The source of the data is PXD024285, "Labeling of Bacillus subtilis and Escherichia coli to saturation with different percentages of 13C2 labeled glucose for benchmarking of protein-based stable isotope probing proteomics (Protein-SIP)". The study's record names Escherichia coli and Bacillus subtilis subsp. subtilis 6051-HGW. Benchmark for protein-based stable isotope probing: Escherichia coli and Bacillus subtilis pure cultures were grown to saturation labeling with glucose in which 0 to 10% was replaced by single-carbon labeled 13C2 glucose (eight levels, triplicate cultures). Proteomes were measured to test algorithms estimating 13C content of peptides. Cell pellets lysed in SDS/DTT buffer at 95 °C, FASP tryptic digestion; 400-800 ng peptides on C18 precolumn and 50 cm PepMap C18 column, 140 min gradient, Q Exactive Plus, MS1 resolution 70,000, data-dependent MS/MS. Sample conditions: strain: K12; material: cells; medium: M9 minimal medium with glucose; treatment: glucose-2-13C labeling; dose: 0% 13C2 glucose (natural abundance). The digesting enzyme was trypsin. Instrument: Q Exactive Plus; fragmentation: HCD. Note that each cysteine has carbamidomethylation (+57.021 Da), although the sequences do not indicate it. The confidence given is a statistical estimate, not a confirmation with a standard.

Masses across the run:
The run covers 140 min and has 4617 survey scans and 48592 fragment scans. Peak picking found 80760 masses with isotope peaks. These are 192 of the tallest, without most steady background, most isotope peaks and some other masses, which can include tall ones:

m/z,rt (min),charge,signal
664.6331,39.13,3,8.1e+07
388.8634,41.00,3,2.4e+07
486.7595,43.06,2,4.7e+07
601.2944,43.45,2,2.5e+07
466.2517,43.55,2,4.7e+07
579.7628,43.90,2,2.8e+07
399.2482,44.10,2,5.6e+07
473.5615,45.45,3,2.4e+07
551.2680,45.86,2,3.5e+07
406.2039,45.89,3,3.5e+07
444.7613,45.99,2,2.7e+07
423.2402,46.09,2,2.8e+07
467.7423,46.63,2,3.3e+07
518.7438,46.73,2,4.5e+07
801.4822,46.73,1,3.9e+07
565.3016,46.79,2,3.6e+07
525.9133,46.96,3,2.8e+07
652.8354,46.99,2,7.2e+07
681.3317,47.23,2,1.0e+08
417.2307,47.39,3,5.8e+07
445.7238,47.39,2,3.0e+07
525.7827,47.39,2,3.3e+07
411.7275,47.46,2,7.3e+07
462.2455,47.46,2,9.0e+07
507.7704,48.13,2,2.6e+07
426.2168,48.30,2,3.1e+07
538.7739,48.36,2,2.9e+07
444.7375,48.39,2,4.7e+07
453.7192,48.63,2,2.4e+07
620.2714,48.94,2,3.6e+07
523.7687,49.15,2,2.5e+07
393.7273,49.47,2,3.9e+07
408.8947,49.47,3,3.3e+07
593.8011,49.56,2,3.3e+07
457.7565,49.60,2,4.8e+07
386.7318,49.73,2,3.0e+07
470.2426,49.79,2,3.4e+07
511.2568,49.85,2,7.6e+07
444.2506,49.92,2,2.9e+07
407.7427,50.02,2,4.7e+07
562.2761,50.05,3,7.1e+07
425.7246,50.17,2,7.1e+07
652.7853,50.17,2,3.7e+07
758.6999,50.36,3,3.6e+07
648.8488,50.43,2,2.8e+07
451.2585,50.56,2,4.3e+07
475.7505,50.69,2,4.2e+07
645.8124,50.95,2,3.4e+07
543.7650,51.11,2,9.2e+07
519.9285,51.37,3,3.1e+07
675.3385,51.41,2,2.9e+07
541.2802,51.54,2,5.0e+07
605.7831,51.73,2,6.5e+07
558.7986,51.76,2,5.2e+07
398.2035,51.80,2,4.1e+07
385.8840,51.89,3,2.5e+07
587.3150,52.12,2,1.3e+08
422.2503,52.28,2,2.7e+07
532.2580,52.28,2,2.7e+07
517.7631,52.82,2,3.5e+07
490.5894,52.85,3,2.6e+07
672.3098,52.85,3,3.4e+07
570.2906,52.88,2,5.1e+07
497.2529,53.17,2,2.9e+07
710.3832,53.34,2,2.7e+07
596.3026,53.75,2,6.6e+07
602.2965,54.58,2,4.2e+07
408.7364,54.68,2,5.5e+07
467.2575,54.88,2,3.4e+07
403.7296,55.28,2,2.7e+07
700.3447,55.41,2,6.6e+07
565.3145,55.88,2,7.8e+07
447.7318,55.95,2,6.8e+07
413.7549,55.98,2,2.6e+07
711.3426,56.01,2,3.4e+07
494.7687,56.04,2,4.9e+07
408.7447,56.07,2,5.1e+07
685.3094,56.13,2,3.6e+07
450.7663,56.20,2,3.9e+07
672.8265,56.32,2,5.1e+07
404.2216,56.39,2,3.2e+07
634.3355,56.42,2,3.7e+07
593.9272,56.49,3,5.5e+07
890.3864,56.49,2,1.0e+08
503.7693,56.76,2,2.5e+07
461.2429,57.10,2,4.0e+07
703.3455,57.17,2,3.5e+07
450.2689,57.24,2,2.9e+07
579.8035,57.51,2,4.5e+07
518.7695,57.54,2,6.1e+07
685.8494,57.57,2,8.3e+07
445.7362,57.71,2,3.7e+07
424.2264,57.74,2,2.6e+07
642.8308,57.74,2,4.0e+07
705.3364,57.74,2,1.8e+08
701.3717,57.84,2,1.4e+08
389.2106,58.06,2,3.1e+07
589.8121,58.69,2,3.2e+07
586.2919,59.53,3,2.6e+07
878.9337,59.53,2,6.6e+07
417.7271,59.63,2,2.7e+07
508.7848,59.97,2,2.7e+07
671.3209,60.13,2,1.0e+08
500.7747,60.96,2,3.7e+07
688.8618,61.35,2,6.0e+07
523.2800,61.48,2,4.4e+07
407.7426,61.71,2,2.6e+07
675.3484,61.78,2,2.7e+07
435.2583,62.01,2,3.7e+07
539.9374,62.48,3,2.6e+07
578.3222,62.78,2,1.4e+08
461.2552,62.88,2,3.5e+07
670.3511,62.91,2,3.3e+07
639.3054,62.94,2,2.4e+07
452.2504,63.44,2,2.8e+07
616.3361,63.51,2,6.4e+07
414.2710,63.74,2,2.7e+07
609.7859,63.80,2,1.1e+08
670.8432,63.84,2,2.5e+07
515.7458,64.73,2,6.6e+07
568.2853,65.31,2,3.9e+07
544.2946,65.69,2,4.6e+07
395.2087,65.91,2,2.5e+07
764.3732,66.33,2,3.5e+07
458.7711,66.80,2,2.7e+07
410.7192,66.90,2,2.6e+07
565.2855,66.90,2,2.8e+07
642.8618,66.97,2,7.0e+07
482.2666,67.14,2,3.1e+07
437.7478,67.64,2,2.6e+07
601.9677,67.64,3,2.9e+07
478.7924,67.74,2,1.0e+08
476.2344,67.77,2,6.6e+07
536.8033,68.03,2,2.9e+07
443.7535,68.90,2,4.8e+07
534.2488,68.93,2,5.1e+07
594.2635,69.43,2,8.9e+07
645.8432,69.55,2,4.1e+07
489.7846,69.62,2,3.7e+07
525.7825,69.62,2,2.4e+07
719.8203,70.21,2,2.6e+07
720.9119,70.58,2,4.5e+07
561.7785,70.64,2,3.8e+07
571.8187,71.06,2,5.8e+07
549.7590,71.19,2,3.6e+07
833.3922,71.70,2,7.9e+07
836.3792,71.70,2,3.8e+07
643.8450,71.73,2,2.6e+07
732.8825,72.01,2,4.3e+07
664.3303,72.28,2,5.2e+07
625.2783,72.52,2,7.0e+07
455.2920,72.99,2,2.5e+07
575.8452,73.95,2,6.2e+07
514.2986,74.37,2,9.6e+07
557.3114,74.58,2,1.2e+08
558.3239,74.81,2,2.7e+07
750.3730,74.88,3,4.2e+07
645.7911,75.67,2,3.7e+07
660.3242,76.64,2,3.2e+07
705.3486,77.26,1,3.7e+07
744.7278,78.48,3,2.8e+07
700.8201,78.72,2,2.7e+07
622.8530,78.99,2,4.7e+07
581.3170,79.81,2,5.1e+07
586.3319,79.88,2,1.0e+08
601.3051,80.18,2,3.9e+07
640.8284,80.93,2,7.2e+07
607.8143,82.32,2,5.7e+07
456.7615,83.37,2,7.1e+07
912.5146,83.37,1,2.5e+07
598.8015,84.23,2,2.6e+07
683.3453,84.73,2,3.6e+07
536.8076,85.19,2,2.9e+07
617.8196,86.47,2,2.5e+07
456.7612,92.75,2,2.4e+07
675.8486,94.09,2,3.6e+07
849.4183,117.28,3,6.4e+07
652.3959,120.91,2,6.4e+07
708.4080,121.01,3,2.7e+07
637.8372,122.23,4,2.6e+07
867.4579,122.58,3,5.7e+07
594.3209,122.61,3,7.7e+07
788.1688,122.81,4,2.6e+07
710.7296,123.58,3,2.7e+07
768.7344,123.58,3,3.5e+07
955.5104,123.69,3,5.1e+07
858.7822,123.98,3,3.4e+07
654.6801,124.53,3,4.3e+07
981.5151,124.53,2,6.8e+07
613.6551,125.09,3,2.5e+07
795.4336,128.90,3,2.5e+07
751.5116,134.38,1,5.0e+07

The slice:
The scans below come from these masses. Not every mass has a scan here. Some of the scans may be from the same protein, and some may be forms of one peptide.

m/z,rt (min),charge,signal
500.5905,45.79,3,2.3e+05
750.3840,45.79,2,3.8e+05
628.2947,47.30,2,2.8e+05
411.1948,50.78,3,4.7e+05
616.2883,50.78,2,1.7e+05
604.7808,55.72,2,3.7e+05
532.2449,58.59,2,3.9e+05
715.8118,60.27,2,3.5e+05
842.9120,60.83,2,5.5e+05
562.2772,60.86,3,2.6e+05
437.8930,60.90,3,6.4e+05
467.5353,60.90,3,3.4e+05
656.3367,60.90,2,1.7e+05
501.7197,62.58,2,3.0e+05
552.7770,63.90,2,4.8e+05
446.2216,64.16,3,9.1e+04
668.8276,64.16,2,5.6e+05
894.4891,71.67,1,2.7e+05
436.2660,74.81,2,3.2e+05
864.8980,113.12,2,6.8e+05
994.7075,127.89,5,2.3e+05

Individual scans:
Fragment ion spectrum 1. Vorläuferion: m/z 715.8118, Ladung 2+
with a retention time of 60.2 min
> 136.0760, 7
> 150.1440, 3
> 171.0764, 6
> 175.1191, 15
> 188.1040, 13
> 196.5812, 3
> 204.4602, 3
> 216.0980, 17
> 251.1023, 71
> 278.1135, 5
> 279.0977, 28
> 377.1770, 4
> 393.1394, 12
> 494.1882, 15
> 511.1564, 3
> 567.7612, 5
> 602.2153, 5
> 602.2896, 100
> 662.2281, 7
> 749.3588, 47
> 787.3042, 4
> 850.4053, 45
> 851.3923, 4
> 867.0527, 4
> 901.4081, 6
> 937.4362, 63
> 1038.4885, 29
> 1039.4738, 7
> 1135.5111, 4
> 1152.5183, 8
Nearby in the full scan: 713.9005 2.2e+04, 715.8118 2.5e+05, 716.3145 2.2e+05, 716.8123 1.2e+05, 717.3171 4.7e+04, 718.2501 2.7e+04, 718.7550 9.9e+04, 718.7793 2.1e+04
Peak identities:
136.0760 → Imm-Y
175.1191 → y1
188.1040 → internal NT-CO
216.0980 → internal NT
251.1023 → a2
278.1135 → internal YN
279.0977 → b2
377.1770 → y3
393.1394 → b3
494.1882 → b4
567.7612 → y10-H2O²⁺
602.2896 → y5
749.3588 → y6
850.4053 → y7
937.4362 → y8
1038.4885 → y9
1135.5111 → y10-NH3
1152.5183 → y10
Suggested sequence: DYNTSTFPQSDR
Est. probability: 99%
From: Uncharacterized protein YddB (yddB, P31827)

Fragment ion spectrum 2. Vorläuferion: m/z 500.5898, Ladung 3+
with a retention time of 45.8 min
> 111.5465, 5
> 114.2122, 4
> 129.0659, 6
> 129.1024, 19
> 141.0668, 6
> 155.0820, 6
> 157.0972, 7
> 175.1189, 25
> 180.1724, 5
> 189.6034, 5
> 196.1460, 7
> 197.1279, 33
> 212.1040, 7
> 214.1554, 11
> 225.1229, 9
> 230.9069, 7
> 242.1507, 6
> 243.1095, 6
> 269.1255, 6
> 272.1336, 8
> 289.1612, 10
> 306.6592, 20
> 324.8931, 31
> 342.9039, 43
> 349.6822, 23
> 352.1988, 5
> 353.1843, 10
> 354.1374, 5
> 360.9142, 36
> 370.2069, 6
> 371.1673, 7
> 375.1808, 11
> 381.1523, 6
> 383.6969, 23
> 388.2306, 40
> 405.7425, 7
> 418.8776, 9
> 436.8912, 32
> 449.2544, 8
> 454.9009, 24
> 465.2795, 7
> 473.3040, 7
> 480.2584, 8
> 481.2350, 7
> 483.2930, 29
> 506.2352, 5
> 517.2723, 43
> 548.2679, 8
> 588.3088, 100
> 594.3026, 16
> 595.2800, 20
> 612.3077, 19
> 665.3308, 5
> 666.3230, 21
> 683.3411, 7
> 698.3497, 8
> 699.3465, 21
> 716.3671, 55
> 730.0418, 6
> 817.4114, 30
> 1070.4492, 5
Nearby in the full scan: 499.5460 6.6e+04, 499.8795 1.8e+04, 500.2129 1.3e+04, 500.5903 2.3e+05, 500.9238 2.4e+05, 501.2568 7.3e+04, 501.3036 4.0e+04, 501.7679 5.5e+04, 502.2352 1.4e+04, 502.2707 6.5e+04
Peak identities:
175.1189 → y1
214.1554 → a2
225.1229 → b2-NH3
242.1507 → b2
243.1095 → internal QN
272.1336 → y2-NH3
289.1612 → y2
349.6822 → y6-H2O²⁺
352.1988 → b3-H2O
353.1843 → b3-NH3
370.2069 → b3
371.1673 → internal QQN
388.2306 → y3
480.2584 → b4-H2O
481.2350 → b4-NH3
517.2723 → y4
588.3088 → y5
594.3026 → b5-H2O
595.2800 → b5-NH3
612.3077 → b5
665.3308 → b6-H2O
666.3230 → b6-NH3
683.3411 → b6
698.3497 → y6-H2O
699.3465 → y6-NH3
716.3671 → y6
817.4114 → y7
Suggested sequence: QLQQNATQAEVNR
Est. probability: 99%
From: Uncharacterized protein YpfJ (ypfJ, P64431)

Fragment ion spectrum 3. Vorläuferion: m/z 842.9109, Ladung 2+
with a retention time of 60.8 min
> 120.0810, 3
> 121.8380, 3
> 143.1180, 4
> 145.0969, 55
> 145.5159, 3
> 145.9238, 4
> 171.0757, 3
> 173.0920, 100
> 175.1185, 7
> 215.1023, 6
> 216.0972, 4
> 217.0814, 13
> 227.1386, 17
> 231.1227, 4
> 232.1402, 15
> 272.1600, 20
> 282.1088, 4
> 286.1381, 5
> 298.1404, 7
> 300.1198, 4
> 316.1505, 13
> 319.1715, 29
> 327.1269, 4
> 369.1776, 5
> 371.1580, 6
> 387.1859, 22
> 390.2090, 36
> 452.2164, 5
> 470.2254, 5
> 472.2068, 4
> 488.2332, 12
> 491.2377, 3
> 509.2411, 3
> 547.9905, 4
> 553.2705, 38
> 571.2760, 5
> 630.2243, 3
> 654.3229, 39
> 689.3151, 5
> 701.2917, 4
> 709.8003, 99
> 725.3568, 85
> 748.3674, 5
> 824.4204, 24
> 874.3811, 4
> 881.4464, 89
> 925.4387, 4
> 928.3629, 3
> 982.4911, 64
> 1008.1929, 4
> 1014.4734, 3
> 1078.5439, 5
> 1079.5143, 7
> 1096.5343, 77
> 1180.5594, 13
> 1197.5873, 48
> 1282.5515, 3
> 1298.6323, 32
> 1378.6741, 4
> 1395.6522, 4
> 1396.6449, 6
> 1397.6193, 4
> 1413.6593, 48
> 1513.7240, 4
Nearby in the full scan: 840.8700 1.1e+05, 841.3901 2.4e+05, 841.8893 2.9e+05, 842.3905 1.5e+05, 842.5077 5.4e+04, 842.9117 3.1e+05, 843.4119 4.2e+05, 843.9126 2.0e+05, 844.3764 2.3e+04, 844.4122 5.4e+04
Peak identities:
145.0969 → a2
173.0920 → b2
175.1185 → y1
215.1023 → internal VD
216.0972 → internal TN
217.0814 → internal DT
232.1402 → y2
272.1600 → b3
286.1381 → internal AVD
298.1404 → internal VDT-H2O
316.1505 → internal VDT
319.1715 → y3
369.1776 → b4-H2O
387.1859 → b4
390.2090 → y4
470.2254 → b5-H2O
488.2332 → b5
553.2705 → y5
571.2760 → b6-H2O
654.3229 → y6
725.3568 → y7
824.4204 → y8
881.4464 → y9
982.4911 → y10
1014.4734 → b11-NH3
1079.5143 → y11-NH3
1096.5343 → y11
1180.5594 → y12-NH3
1197.5873 → y12
1298.6323 → y13
1395.6522 → y14-H2O
1396.6449 → y14-H2O iso1
1413.6593 → y14
Suggested sequence: TAVDTTNTGVATYASGR
Est. probability: 99%
From: Uncharacterized protein YddB (yddB, P31827)

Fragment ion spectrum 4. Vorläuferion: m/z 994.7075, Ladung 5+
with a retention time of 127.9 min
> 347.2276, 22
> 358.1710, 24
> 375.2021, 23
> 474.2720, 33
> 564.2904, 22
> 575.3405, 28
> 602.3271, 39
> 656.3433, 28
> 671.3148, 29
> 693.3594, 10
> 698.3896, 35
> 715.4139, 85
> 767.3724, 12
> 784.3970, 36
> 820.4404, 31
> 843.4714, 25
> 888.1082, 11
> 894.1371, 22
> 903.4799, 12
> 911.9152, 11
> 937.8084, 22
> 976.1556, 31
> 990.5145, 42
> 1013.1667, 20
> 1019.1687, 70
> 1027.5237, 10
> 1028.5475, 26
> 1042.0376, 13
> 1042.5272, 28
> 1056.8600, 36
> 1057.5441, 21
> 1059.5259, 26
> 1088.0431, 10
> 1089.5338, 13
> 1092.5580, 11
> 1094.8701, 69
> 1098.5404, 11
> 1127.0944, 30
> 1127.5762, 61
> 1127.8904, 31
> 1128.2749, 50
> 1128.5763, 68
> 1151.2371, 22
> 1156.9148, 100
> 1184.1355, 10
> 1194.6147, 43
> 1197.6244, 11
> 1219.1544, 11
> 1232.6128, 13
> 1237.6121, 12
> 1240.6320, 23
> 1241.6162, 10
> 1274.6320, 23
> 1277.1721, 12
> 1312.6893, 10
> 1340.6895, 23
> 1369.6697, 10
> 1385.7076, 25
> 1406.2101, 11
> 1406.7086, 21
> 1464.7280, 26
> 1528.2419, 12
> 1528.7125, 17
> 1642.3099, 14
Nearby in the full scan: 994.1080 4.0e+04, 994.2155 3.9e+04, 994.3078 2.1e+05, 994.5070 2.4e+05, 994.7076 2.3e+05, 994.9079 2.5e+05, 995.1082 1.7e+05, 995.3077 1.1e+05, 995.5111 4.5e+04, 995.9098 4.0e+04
Peak identities: no ion series assigned
Suggested sequence: unassigned

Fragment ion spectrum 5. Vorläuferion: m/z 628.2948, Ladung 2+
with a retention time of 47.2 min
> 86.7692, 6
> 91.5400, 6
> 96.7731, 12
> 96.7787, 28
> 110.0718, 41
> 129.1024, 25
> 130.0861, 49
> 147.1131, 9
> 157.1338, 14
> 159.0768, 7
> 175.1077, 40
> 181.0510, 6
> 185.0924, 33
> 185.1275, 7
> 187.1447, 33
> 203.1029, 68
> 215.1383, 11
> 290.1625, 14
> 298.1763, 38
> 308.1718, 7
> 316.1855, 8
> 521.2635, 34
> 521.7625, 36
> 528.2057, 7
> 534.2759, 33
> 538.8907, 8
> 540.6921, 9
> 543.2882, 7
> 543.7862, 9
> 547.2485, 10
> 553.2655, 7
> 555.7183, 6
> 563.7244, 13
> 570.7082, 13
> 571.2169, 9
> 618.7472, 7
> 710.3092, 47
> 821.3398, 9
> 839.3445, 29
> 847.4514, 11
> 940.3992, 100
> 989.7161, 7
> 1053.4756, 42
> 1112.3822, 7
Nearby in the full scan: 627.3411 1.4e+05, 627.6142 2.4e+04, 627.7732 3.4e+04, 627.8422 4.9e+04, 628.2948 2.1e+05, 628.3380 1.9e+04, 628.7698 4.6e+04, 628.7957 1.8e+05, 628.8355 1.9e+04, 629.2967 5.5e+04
Peak identities:
129.1024 → y1-H2O
130.0861 → y1-NH3
147.1131 → y1
175.1077 → a2
185.0924 → b2-H2O
187.1447 → internal TI-CO
203.1029 → b2
215.1383 → internal TI
298.1763 → b3-H2O
316.1855 → b3
547.2485 → y5
710.3092 → y6
821.3398 → y7-H2O
839.3445 → y7
940.3992 → y8
1053.4756 → y9
Suggested sequence: TTITEYNNDGK
Est. probability: 99%
From: Uncharacterized protein YddB (yddB, P31827)

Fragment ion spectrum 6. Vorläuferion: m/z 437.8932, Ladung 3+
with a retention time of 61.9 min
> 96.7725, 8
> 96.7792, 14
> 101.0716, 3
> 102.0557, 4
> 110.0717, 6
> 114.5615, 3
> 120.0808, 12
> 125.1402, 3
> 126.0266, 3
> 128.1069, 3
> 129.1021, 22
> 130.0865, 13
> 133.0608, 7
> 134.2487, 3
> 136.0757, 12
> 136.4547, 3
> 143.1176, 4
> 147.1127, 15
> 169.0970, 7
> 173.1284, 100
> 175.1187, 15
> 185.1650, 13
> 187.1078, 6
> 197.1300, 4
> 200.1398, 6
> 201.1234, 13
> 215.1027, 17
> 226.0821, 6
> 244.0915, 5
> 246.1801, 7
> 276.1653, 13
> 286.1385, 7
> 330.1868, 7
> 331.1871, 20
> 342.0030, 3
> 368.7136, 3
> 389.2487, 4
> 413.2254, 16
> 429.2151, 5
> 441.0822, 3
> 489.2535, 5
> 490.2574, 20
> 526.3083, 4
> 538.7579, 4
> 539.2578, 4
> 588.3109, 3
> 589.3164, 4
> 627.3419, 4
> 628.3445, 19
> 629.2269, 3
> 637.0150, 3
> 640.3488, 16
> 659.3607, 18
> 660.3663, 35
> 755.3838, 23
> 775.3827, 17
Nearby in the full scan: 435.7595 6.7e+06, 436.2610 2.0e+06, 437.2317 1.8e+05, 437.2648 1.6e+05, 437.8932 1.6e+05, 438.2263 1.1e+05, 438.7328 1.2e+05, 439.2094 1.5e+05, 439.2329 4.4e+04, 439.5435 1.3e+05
Peak identities:
102.0557 → Imm-E
110.0717 → Imm-H
173.1284 → a2
175.1187 → y1
201.1234 → b2
276.1653 → y2
413.2254 → y3
526.3083 → y4
640.3488 → y5
755.3838 → y6
Suggested sequence: SIENLDNLHTR
Est. probability: 99%
From: Tellurite methyltransferase (tehB, P25397)

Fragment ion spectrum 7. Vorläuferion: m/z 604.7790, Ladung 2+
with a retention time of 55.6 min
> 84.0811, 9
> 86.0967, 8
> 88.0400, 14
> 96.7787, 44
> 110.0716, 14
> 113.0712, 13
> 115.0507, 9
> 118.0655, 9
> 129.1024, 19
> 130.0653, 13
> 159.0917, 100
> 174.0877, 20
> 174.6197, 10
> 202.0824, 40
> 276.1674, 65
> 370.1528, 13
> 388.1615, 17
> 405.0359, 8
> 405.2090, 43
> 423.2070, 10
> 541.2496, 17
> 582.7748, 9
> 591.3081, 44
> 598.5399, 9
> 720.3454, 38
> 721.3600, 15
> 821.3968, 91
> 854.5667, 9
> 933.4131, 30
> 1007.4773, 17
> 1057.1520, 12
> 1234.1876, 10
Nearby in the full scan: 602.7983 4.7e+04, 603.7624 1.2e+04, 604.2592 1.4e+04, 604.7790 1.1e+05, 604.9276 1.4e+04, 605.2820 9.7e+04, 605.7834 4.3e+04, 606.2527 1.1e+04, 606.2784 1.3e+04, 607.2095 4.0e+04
Peak identities:
84.0811 → Imm-K-NH3
129.1024 → y1-H2O
159.0917 → Imm-W
174.0877 → a2
202.0824 → b2
370.1528 → b3-H2O
388.1615 → b3
405.2090 → y4
591.3081 → y6
720.3454 → y7
821.3968 → y8
1007.4773 → y9
Suggested sequence: NSWTESVSGNK
Est. probability: 99%
From: Uncharacterized protein YddB (yddB, P31827)

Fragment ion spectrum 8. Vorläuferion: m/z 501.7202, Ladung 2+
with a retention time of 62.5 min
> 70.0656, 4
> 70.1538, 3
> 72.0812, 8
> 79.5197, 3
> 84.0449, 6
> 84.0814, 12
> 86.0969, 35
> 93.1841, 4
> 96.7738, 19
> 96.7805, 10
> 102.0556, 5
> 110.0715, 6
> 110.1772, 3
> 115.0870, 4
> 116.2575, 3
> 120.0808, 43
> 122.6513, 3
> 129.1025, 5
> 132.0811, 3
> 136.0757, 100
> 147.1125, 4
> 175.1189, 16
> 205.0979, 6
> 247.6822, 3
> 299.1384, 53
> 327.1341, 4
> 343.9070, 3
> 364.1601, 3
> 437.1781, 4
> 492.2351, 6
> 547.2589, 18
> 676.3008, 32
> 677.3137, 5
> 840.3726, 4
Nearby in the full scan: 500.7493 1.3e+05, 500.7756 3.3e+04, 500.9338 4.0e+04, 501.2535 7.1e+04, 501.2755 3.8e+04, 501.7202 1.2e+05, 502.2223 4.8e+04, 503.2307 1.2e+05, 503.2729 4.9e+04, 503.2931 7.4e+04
Peak identities:
84.0449 → Imm-E-H2O
102.0556 → Imm-E
136.0757 → Imm-Y
175.1189 → y1
299.1384 → a2
327.1341 → b2
547.2589 → y4
676.3008 → y5
Suggested sequence: YYEGWER
Est. probability: 85%
From: Tellurite methyltransferase (tehB, P25397)

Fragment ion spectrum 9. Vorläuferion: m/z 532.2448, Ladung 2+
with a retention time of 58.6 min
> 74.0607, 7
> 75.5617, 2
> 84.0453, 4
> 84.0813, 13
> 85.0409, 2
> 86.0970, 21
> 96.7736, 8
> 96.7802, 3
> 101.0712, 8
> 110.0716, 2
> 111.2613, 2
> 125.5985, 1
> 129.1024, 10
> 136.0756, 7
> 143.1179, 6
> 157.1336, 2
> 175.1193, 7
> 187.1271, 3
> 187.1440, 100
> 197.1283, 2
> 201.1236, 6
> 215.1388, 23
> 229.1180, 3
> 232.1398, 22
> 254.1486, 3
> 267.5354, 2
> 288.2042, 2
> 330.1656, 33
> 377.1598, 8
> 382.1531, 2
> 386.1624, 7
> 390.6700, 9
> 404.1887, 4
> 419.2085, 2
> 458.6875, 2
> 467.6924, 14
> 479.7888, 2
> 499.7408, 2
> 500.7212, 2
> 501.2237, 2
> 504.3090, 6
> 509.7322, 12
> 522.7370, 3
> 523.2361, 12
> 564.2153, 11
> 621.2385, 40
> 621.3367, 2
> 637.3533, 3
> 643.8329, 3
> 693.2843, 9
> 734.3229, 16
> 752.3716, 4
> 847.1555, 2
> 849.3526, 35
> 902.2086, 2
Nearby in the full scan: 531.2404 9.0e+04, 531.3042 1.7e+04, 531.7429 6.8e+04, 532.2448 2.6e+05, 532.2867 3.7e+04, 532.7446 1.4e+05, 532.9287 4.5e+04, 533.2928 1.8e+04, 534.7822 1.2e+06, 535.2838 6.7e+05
Peak identities:
74.0607 → a1
86.0970 → Imm-L/I
175.1193 → y1
187.1440 → a2
197.1283 → b2-H2O
201.1236 → internal LD-CO
215.1388 → b2
229.1180 → internal LD
232.1398 → y2
330.1656 → b3
404.1887 → y4
523.2361 → precursor-H2O²⁺
564.2153 → y5
621.2385 → y6
734.3229 → y7
849.3526 → y8
Suggested sequence: TLDLGCGN(deam)GR
Est. probability: 98%
From: Tellurite methyltransferase (tehB, P25397)

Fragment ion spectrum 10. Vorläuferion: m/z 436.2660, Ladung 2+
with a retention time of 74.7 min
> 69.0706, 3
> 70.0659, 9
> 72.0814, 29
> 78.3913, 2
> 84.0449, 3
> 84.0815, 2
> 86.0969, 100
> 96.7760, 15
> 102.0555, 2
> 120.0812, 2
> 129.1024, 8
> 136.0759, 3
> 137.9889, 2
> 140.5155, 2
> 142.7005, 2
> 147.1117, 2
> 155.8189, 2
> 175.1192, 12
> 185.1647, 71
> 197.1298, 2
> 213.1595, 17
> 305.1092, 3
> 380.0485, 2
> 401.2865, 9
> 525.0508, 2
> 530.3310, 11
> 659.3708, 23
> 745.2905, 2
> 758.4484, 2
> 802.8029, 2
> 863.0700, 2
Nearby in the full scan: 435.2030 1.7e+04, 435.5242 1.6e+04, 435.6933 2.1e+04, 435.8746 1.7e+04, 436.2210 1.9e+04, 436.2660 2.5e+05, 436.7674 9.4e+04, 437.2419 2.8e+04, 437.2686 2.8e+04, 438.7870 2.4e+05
Peak identities:
72.0814 → Imm-V
84.0449 → Imm-E-H2O
86.0969 → Imm-L/I
102.0555 → Imm-E
175.1192 → y1
185.1647 → a2
213.1595 → b2
401.2865 → y3
530.3310 → y4
659.3708 → y5
758.4484 → y6
Suggested sequence: IVEELLR
Est. probability: 99%
From: Trp operon repressor (trpR, P0A882)

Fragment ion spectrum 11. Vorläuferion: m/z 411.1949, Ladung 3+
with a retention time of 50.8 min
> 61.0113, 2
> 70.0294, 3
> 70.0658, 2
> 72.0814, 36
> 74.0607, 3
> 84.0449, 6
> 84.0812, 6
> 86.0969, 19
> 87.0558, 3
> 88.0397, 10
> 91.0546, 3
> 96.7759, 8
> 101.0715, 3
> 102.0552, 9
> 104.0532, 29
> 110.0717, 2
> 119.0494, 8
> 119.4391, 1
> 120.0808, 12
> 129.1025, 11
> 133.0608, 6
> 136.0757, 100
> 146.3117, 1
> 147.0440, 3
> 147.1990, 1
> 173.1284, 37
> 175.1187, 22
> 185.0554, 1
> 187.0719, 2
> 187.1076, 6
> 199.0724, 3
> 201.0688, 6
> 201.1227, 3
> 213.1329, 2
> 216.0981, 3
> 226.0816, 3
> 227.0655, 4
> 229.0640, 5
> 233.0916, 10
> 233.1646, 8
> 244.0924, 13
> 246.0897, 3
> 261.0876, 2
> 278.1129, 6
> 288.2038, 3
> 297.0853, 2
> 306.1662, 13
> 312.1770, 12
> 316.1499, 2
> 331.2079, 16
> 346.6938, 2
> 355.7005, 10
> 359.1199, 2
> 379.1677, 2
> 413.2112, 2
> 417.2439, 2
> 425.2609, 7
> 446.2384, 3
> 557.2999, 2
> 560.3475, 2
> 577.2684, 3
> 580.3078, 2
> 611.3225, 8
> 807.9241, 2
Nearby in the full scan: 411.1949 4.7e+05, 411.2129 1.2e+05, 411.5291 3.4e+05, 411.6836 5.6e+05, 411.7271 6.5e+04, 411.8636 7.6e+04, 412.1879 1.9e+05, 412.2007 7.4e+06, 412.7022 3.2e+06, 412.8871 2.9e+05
Peak identities:
72.0814 → Imm-V
84.0449 → Imm-E-H2O
86.0969 → Imm-L/I
87.0558 → Imm-N
88.0397 → Imm-D
102.0552 → Imm-E
110.0717 → Imm-H
136.0757 → Imm-Y
175.1187 → y1
187.0719 → internal GE
213.1329 → y3²⁺
216.0981 → internal NE-CO
226.0816 → internal NE-H2O
244.0924 → internal NE
261.0876 → b2-NH3
278.1129 → b2
306.1662 → y5²⁺
312.1770 → y2
346.6938 → y6-H2O²⁺
355.7005 → y6²⁺
359.1199 → internal NED
413.2112 → y7²⁺
425.2609 → y3
611.3225 → y5
Suggested sequence: YNEDVGELHR
Est. probability: 99%
From: Tellurite methyltransferase (tehB, P25397)

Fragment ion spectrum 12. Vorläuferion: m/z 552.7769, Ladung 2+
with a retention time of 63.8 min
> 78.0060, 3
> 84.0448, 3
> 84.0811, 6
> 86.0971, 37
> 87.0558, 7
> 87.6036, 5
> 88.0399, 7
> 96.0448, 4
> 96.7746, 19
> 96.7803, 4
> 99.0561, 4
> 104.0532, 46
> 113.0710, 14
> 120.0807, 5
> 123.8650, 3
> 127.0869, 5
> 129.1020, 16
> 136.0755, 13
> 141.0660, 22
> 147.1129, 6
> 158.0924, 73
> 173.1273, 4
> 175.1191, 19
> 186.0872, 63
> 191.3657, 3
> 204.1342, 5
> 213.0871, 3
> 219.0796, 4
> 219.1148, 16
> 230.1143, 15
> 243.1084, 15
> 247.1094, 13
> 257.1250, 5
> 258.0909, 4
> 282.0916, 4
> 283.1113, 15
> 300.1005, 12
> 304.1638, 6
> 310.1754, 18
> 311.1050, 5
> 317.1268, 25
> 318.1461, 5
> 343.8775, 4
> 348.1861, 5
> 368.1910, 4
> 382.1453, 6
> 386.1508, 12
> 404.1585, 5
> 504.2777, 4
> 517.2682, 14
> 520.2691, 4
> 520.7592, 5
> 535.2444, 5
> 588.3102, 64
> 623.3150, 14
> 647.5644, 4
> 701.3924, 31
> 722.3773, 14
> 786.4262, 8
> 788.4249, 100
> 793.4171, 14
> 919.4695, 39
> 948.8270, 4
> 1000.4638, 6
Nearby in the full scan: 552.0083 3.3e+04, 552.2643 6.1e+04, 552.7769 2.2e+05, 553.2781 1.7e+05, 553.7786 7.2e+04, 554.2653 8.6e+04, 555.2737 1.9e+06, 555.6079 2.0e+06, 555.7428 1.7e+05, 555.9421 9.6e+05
Peak identities:
84.0448 → Imm-E-H2O
86.0971 → Imm-L/I
87.0558 → a1
104.0532 → Imm-M
158.0924 → a2
175.1191 → y1
186.0872 → b2
219.0796 → internal MS
300.1005 → b3-NH3
304.1638 → y2
317.1268 → b3
386.1508 → b4-H2O
404.1585 → b4
517.2682 → y4
588.3102 → y5
701.3924 → y6
788.4249 → y7
919.4695 → y8
Suggested sequence: NAMSIANVER
Est. probability: 99%
From: Tellurite methyltransferase (tehB, P25397)

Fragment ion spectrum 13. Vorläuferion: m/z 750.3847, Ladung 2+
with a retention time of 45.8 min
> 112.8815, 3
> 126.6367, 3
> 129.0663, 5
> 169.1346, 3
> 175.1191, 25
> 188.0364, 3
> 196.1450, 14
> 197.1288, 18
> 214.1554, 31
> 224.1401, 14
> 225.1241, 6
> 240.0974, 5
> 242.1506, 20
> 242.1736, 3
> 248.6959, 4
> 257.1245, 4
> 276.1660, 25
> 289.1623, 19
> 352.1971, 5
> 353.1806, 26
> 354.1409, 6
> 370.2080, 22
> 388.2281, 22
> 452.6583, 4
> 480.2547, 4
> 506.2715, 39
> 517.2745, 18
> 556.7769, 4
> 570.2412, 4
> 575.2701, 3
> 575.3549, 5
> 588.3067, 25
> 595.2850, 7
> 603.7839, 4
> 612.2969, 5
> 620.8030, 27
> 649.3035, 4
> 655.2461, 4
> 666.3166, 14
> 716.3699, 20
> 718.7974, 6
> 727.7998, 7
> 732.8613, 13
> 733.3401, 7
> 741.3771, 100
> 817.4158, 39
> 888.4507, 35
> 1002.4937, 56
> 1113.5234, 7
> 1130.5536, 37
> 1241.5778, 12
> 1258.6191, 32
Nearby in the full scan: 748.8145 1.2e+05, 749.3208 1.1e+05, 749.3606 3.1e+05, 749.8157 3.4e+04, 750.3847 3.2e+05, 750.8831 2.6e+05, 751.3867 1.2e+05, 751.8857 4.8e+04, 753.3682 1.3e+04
Same neutral mass as scan 2, at another charge and at about the same time. The peaks in common include that scan's b3, y1, y2, y3, y4, y5, y6 and y7.
Peak identities:
175.1191 → y1
214.1554 → a2
224.1401 → b2-H2O
225.1241 → b2-NH3
242.1506 → b2
257.1245 → internal QQ
289.1623 → y2
352.1971 → b3-H2O
353.1806 → b3-NH3
370.2080 → b3
388.2281 → y3
480.2547 → b4-H2O
517.2745 → y4
556.7769 → y10-H2O²⁺
588.3067 → y5
595.2850 → b5-NH3
620.8030 → y11-H2O²⁺
666.3166 → b6-NH3
716.3699 → y6
741.3771 → precursor-H2O²⁺
817.4158 → y7
888.4507 → y8
1002.4937 → y9
1113.5234 → y10-NH3
1130.5536 → y10
1241.5778 → y11-NH3
1258.6191 → y11
Suggested sequence: QLQQNATQAEVNR
Est. probability: 99%
From: Uncharacterized protein YpfJ (ypfJ, P64431)

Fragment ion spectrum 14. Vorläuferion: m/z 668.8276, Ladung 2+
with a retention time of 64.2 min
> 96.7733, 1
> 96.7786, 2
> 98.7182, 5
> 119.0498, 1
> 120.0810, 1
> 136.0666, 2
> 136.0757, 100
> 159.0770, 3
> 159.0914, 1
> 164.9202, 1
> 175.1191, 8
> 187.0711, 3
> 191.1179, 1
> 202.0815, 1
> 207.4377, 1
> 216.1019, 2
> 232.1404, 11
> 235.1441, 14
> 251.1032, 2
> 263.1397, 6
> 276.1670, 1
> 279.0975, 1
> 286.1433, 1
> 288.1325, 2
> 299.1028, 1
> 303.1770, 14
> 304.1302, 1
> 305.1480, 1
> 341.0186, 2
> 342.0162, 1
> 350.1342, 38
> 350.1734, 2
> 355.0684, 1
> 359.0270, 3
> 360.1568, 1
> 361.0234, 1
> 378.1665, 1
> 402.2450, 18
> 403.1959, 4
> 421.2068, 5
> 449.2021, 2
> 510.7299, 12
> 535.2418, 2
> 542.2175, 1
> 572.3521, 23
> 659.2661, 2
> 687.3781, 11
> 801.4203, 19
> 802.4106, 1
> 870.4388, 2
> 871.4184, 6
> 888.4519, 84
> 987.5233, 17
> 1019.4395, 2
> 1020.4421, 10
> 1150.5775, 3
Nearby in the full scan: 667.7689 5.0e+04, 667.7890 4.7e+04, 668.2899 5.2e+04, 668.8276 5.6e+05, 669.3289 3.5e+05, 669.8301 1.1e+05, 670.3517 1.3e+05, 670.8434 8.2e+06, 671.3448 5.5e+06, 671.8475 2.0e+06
Peak identities:
136.0757 → Imm-Y
159.0770 → a2
175.1191 → y1
187.0711 → b2
202.0815 → internal SN
232.1404 → y2
235.1441 → internal YV-CO
251.1032 → internal DY-CO
263.1397 → internal YV
279.0975 → internal DY
303.1770 → y3
350.1342 → b3
350.1734 → internal YVS
378.1665 → internal DYV
402.2450 → y4
421.2068 → a4
449.2021 → b4
572.3521 → y6
687.3781 → y7
801.4203 → y8
870.4388 → y9-H2O
871.4184 → y9-NH3
888.4519 → y9
987.5233 → y10
1150.5775 → y11
Suggested sequence: ADYVSNDGIVAGR
Est. probability: 99%
From: Uncharacterized protein YddB (yddB, P31827)

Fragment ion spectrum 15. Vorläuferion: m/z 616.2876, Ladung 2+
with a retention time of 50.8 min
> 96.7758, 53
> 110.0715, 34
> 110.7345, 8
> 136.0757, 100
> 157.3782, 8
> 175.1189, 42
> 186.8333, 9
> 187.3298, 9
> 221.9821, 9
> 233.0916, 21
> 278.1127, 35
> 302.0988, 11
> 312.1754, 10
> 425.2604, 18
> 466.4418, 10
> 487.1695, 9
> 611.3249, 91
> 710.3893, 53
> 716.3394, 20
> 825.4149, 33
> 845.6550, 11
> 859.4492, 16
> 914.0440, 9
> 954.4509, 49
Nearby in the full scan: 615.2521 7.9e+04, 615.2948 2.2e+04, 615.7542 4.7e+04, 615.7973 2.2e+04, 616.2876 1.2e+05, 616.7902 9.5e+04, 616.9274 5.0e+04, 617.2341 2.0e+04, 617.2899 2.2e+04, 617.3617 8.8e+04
The same neutral mass as scan 11, in a different charge state and at about the same time. Shared peaks include scan 11's b2, y1, y2, y3 and y5.
Peak identities:
110.0715 → Imm-H
136.0757 → Imm-Y
175.1189 → y1
278.1127 → b2
312.1754 → y2
425.2604 → y3
611.3249 → y5
710.3893 → y6
825.4149 → y7
954.4509 → y8
Suggested sequence: YNEDVGELHR
Est. probability: 99%
From: Tellurite methyltransferase (tehB, P25397)

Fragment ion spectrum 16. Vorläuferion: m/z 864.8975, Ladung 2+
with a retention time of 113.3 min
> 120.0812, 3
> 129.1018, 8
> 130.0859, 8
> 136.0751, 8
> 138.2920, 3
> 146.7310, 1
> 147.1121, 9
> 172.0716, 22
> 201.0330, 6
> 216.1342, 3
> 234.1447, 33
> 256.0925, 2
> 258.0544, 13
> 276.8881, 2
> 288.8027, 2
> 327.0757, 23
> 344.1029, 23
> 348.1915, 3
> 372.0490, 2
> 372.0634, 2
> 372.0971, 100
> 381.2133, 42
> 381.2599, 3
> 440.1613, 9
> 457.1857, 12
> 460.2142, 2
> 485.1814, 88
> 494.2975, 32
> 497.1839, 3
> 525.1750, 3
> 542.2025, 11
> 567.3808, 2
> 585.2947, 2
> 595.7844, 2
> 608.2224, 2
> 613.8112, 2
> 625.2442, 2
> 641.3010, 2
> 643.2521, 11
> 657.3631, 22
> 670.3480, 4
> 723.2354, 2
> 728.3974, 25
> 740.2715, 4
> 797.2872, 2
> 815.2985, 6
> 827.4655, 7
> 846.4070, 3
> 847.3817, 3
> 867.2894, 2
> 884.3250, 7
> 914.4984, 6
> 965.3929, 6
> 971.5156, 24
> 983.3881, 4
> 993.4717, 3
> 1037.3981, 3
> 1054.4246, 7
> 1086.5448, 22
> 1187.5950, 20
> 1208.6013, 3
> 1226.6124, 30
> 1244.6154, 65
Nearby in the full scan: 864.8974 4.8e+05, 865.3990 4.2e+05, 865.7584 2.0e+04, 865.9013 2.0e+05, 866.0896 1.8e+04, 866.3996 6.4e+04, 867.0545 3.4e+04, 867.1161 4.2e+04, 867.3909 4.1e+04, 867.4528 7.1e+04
Peak identities: no ion series assigned
Suggested sequence: none found

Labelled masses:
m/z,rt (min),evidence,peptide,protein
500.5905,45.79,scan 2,QLQQNATQAEVNR,ypfJ
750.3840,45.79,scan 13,QLQQNATQAEVNR,ypfJ
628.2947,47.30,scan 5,TTITEYNNDGK,yddB
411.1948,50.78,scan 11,YNEDVGELHR,tehB
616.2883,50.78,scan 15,YNEDVGELHR,tehB
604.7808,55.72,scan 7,NSWTESVSGNK,yddB
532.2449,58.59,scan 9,TLDLGCGN(deam)GR,tehB
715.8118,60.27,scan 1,DYNTSTFPQSDR,yddB
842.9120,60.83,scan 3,TAVDTTNTGVATYASGR,yddB
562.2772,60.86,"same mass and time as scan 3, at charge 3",TAVDTTNTGVATYASGR,yddB
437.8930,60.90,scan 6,SIENLDNLHTR,tehB
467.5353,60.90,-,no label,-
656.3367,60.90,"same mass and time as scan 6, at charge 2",SIENLDNLHTR,tehB
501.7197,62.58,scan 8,YYEGWER,tehB
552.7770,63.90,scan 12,NAMSIANVER,tehB
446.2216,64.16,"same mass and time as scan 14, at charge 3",ADYVSNDGIVAGR,yddB
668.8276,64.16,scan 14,ADYVSNDGIVAGR,yddB
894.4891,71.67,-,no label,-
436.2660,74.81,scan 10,IVEELLR,trpR
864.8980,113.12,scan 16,no label,-
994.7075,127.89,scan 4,no label,-

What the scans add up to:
- Scans 1, 3, 5, 7 and 14: 5 peptides of Uncharacterized protein YddB (yddB, P31827). These scans cover residues 252-264, 300-311, 523-533, 588-598 and 764-780 of its 790 residues.
- Scans 6, 8, 9, 11, 12 and 15: 5 peptides of Tellurite methyltransferase (tehB, P25397). These scans cover residues 34-43, 61-70, 73-83, 159-165 and 168-177 of its 197 residues.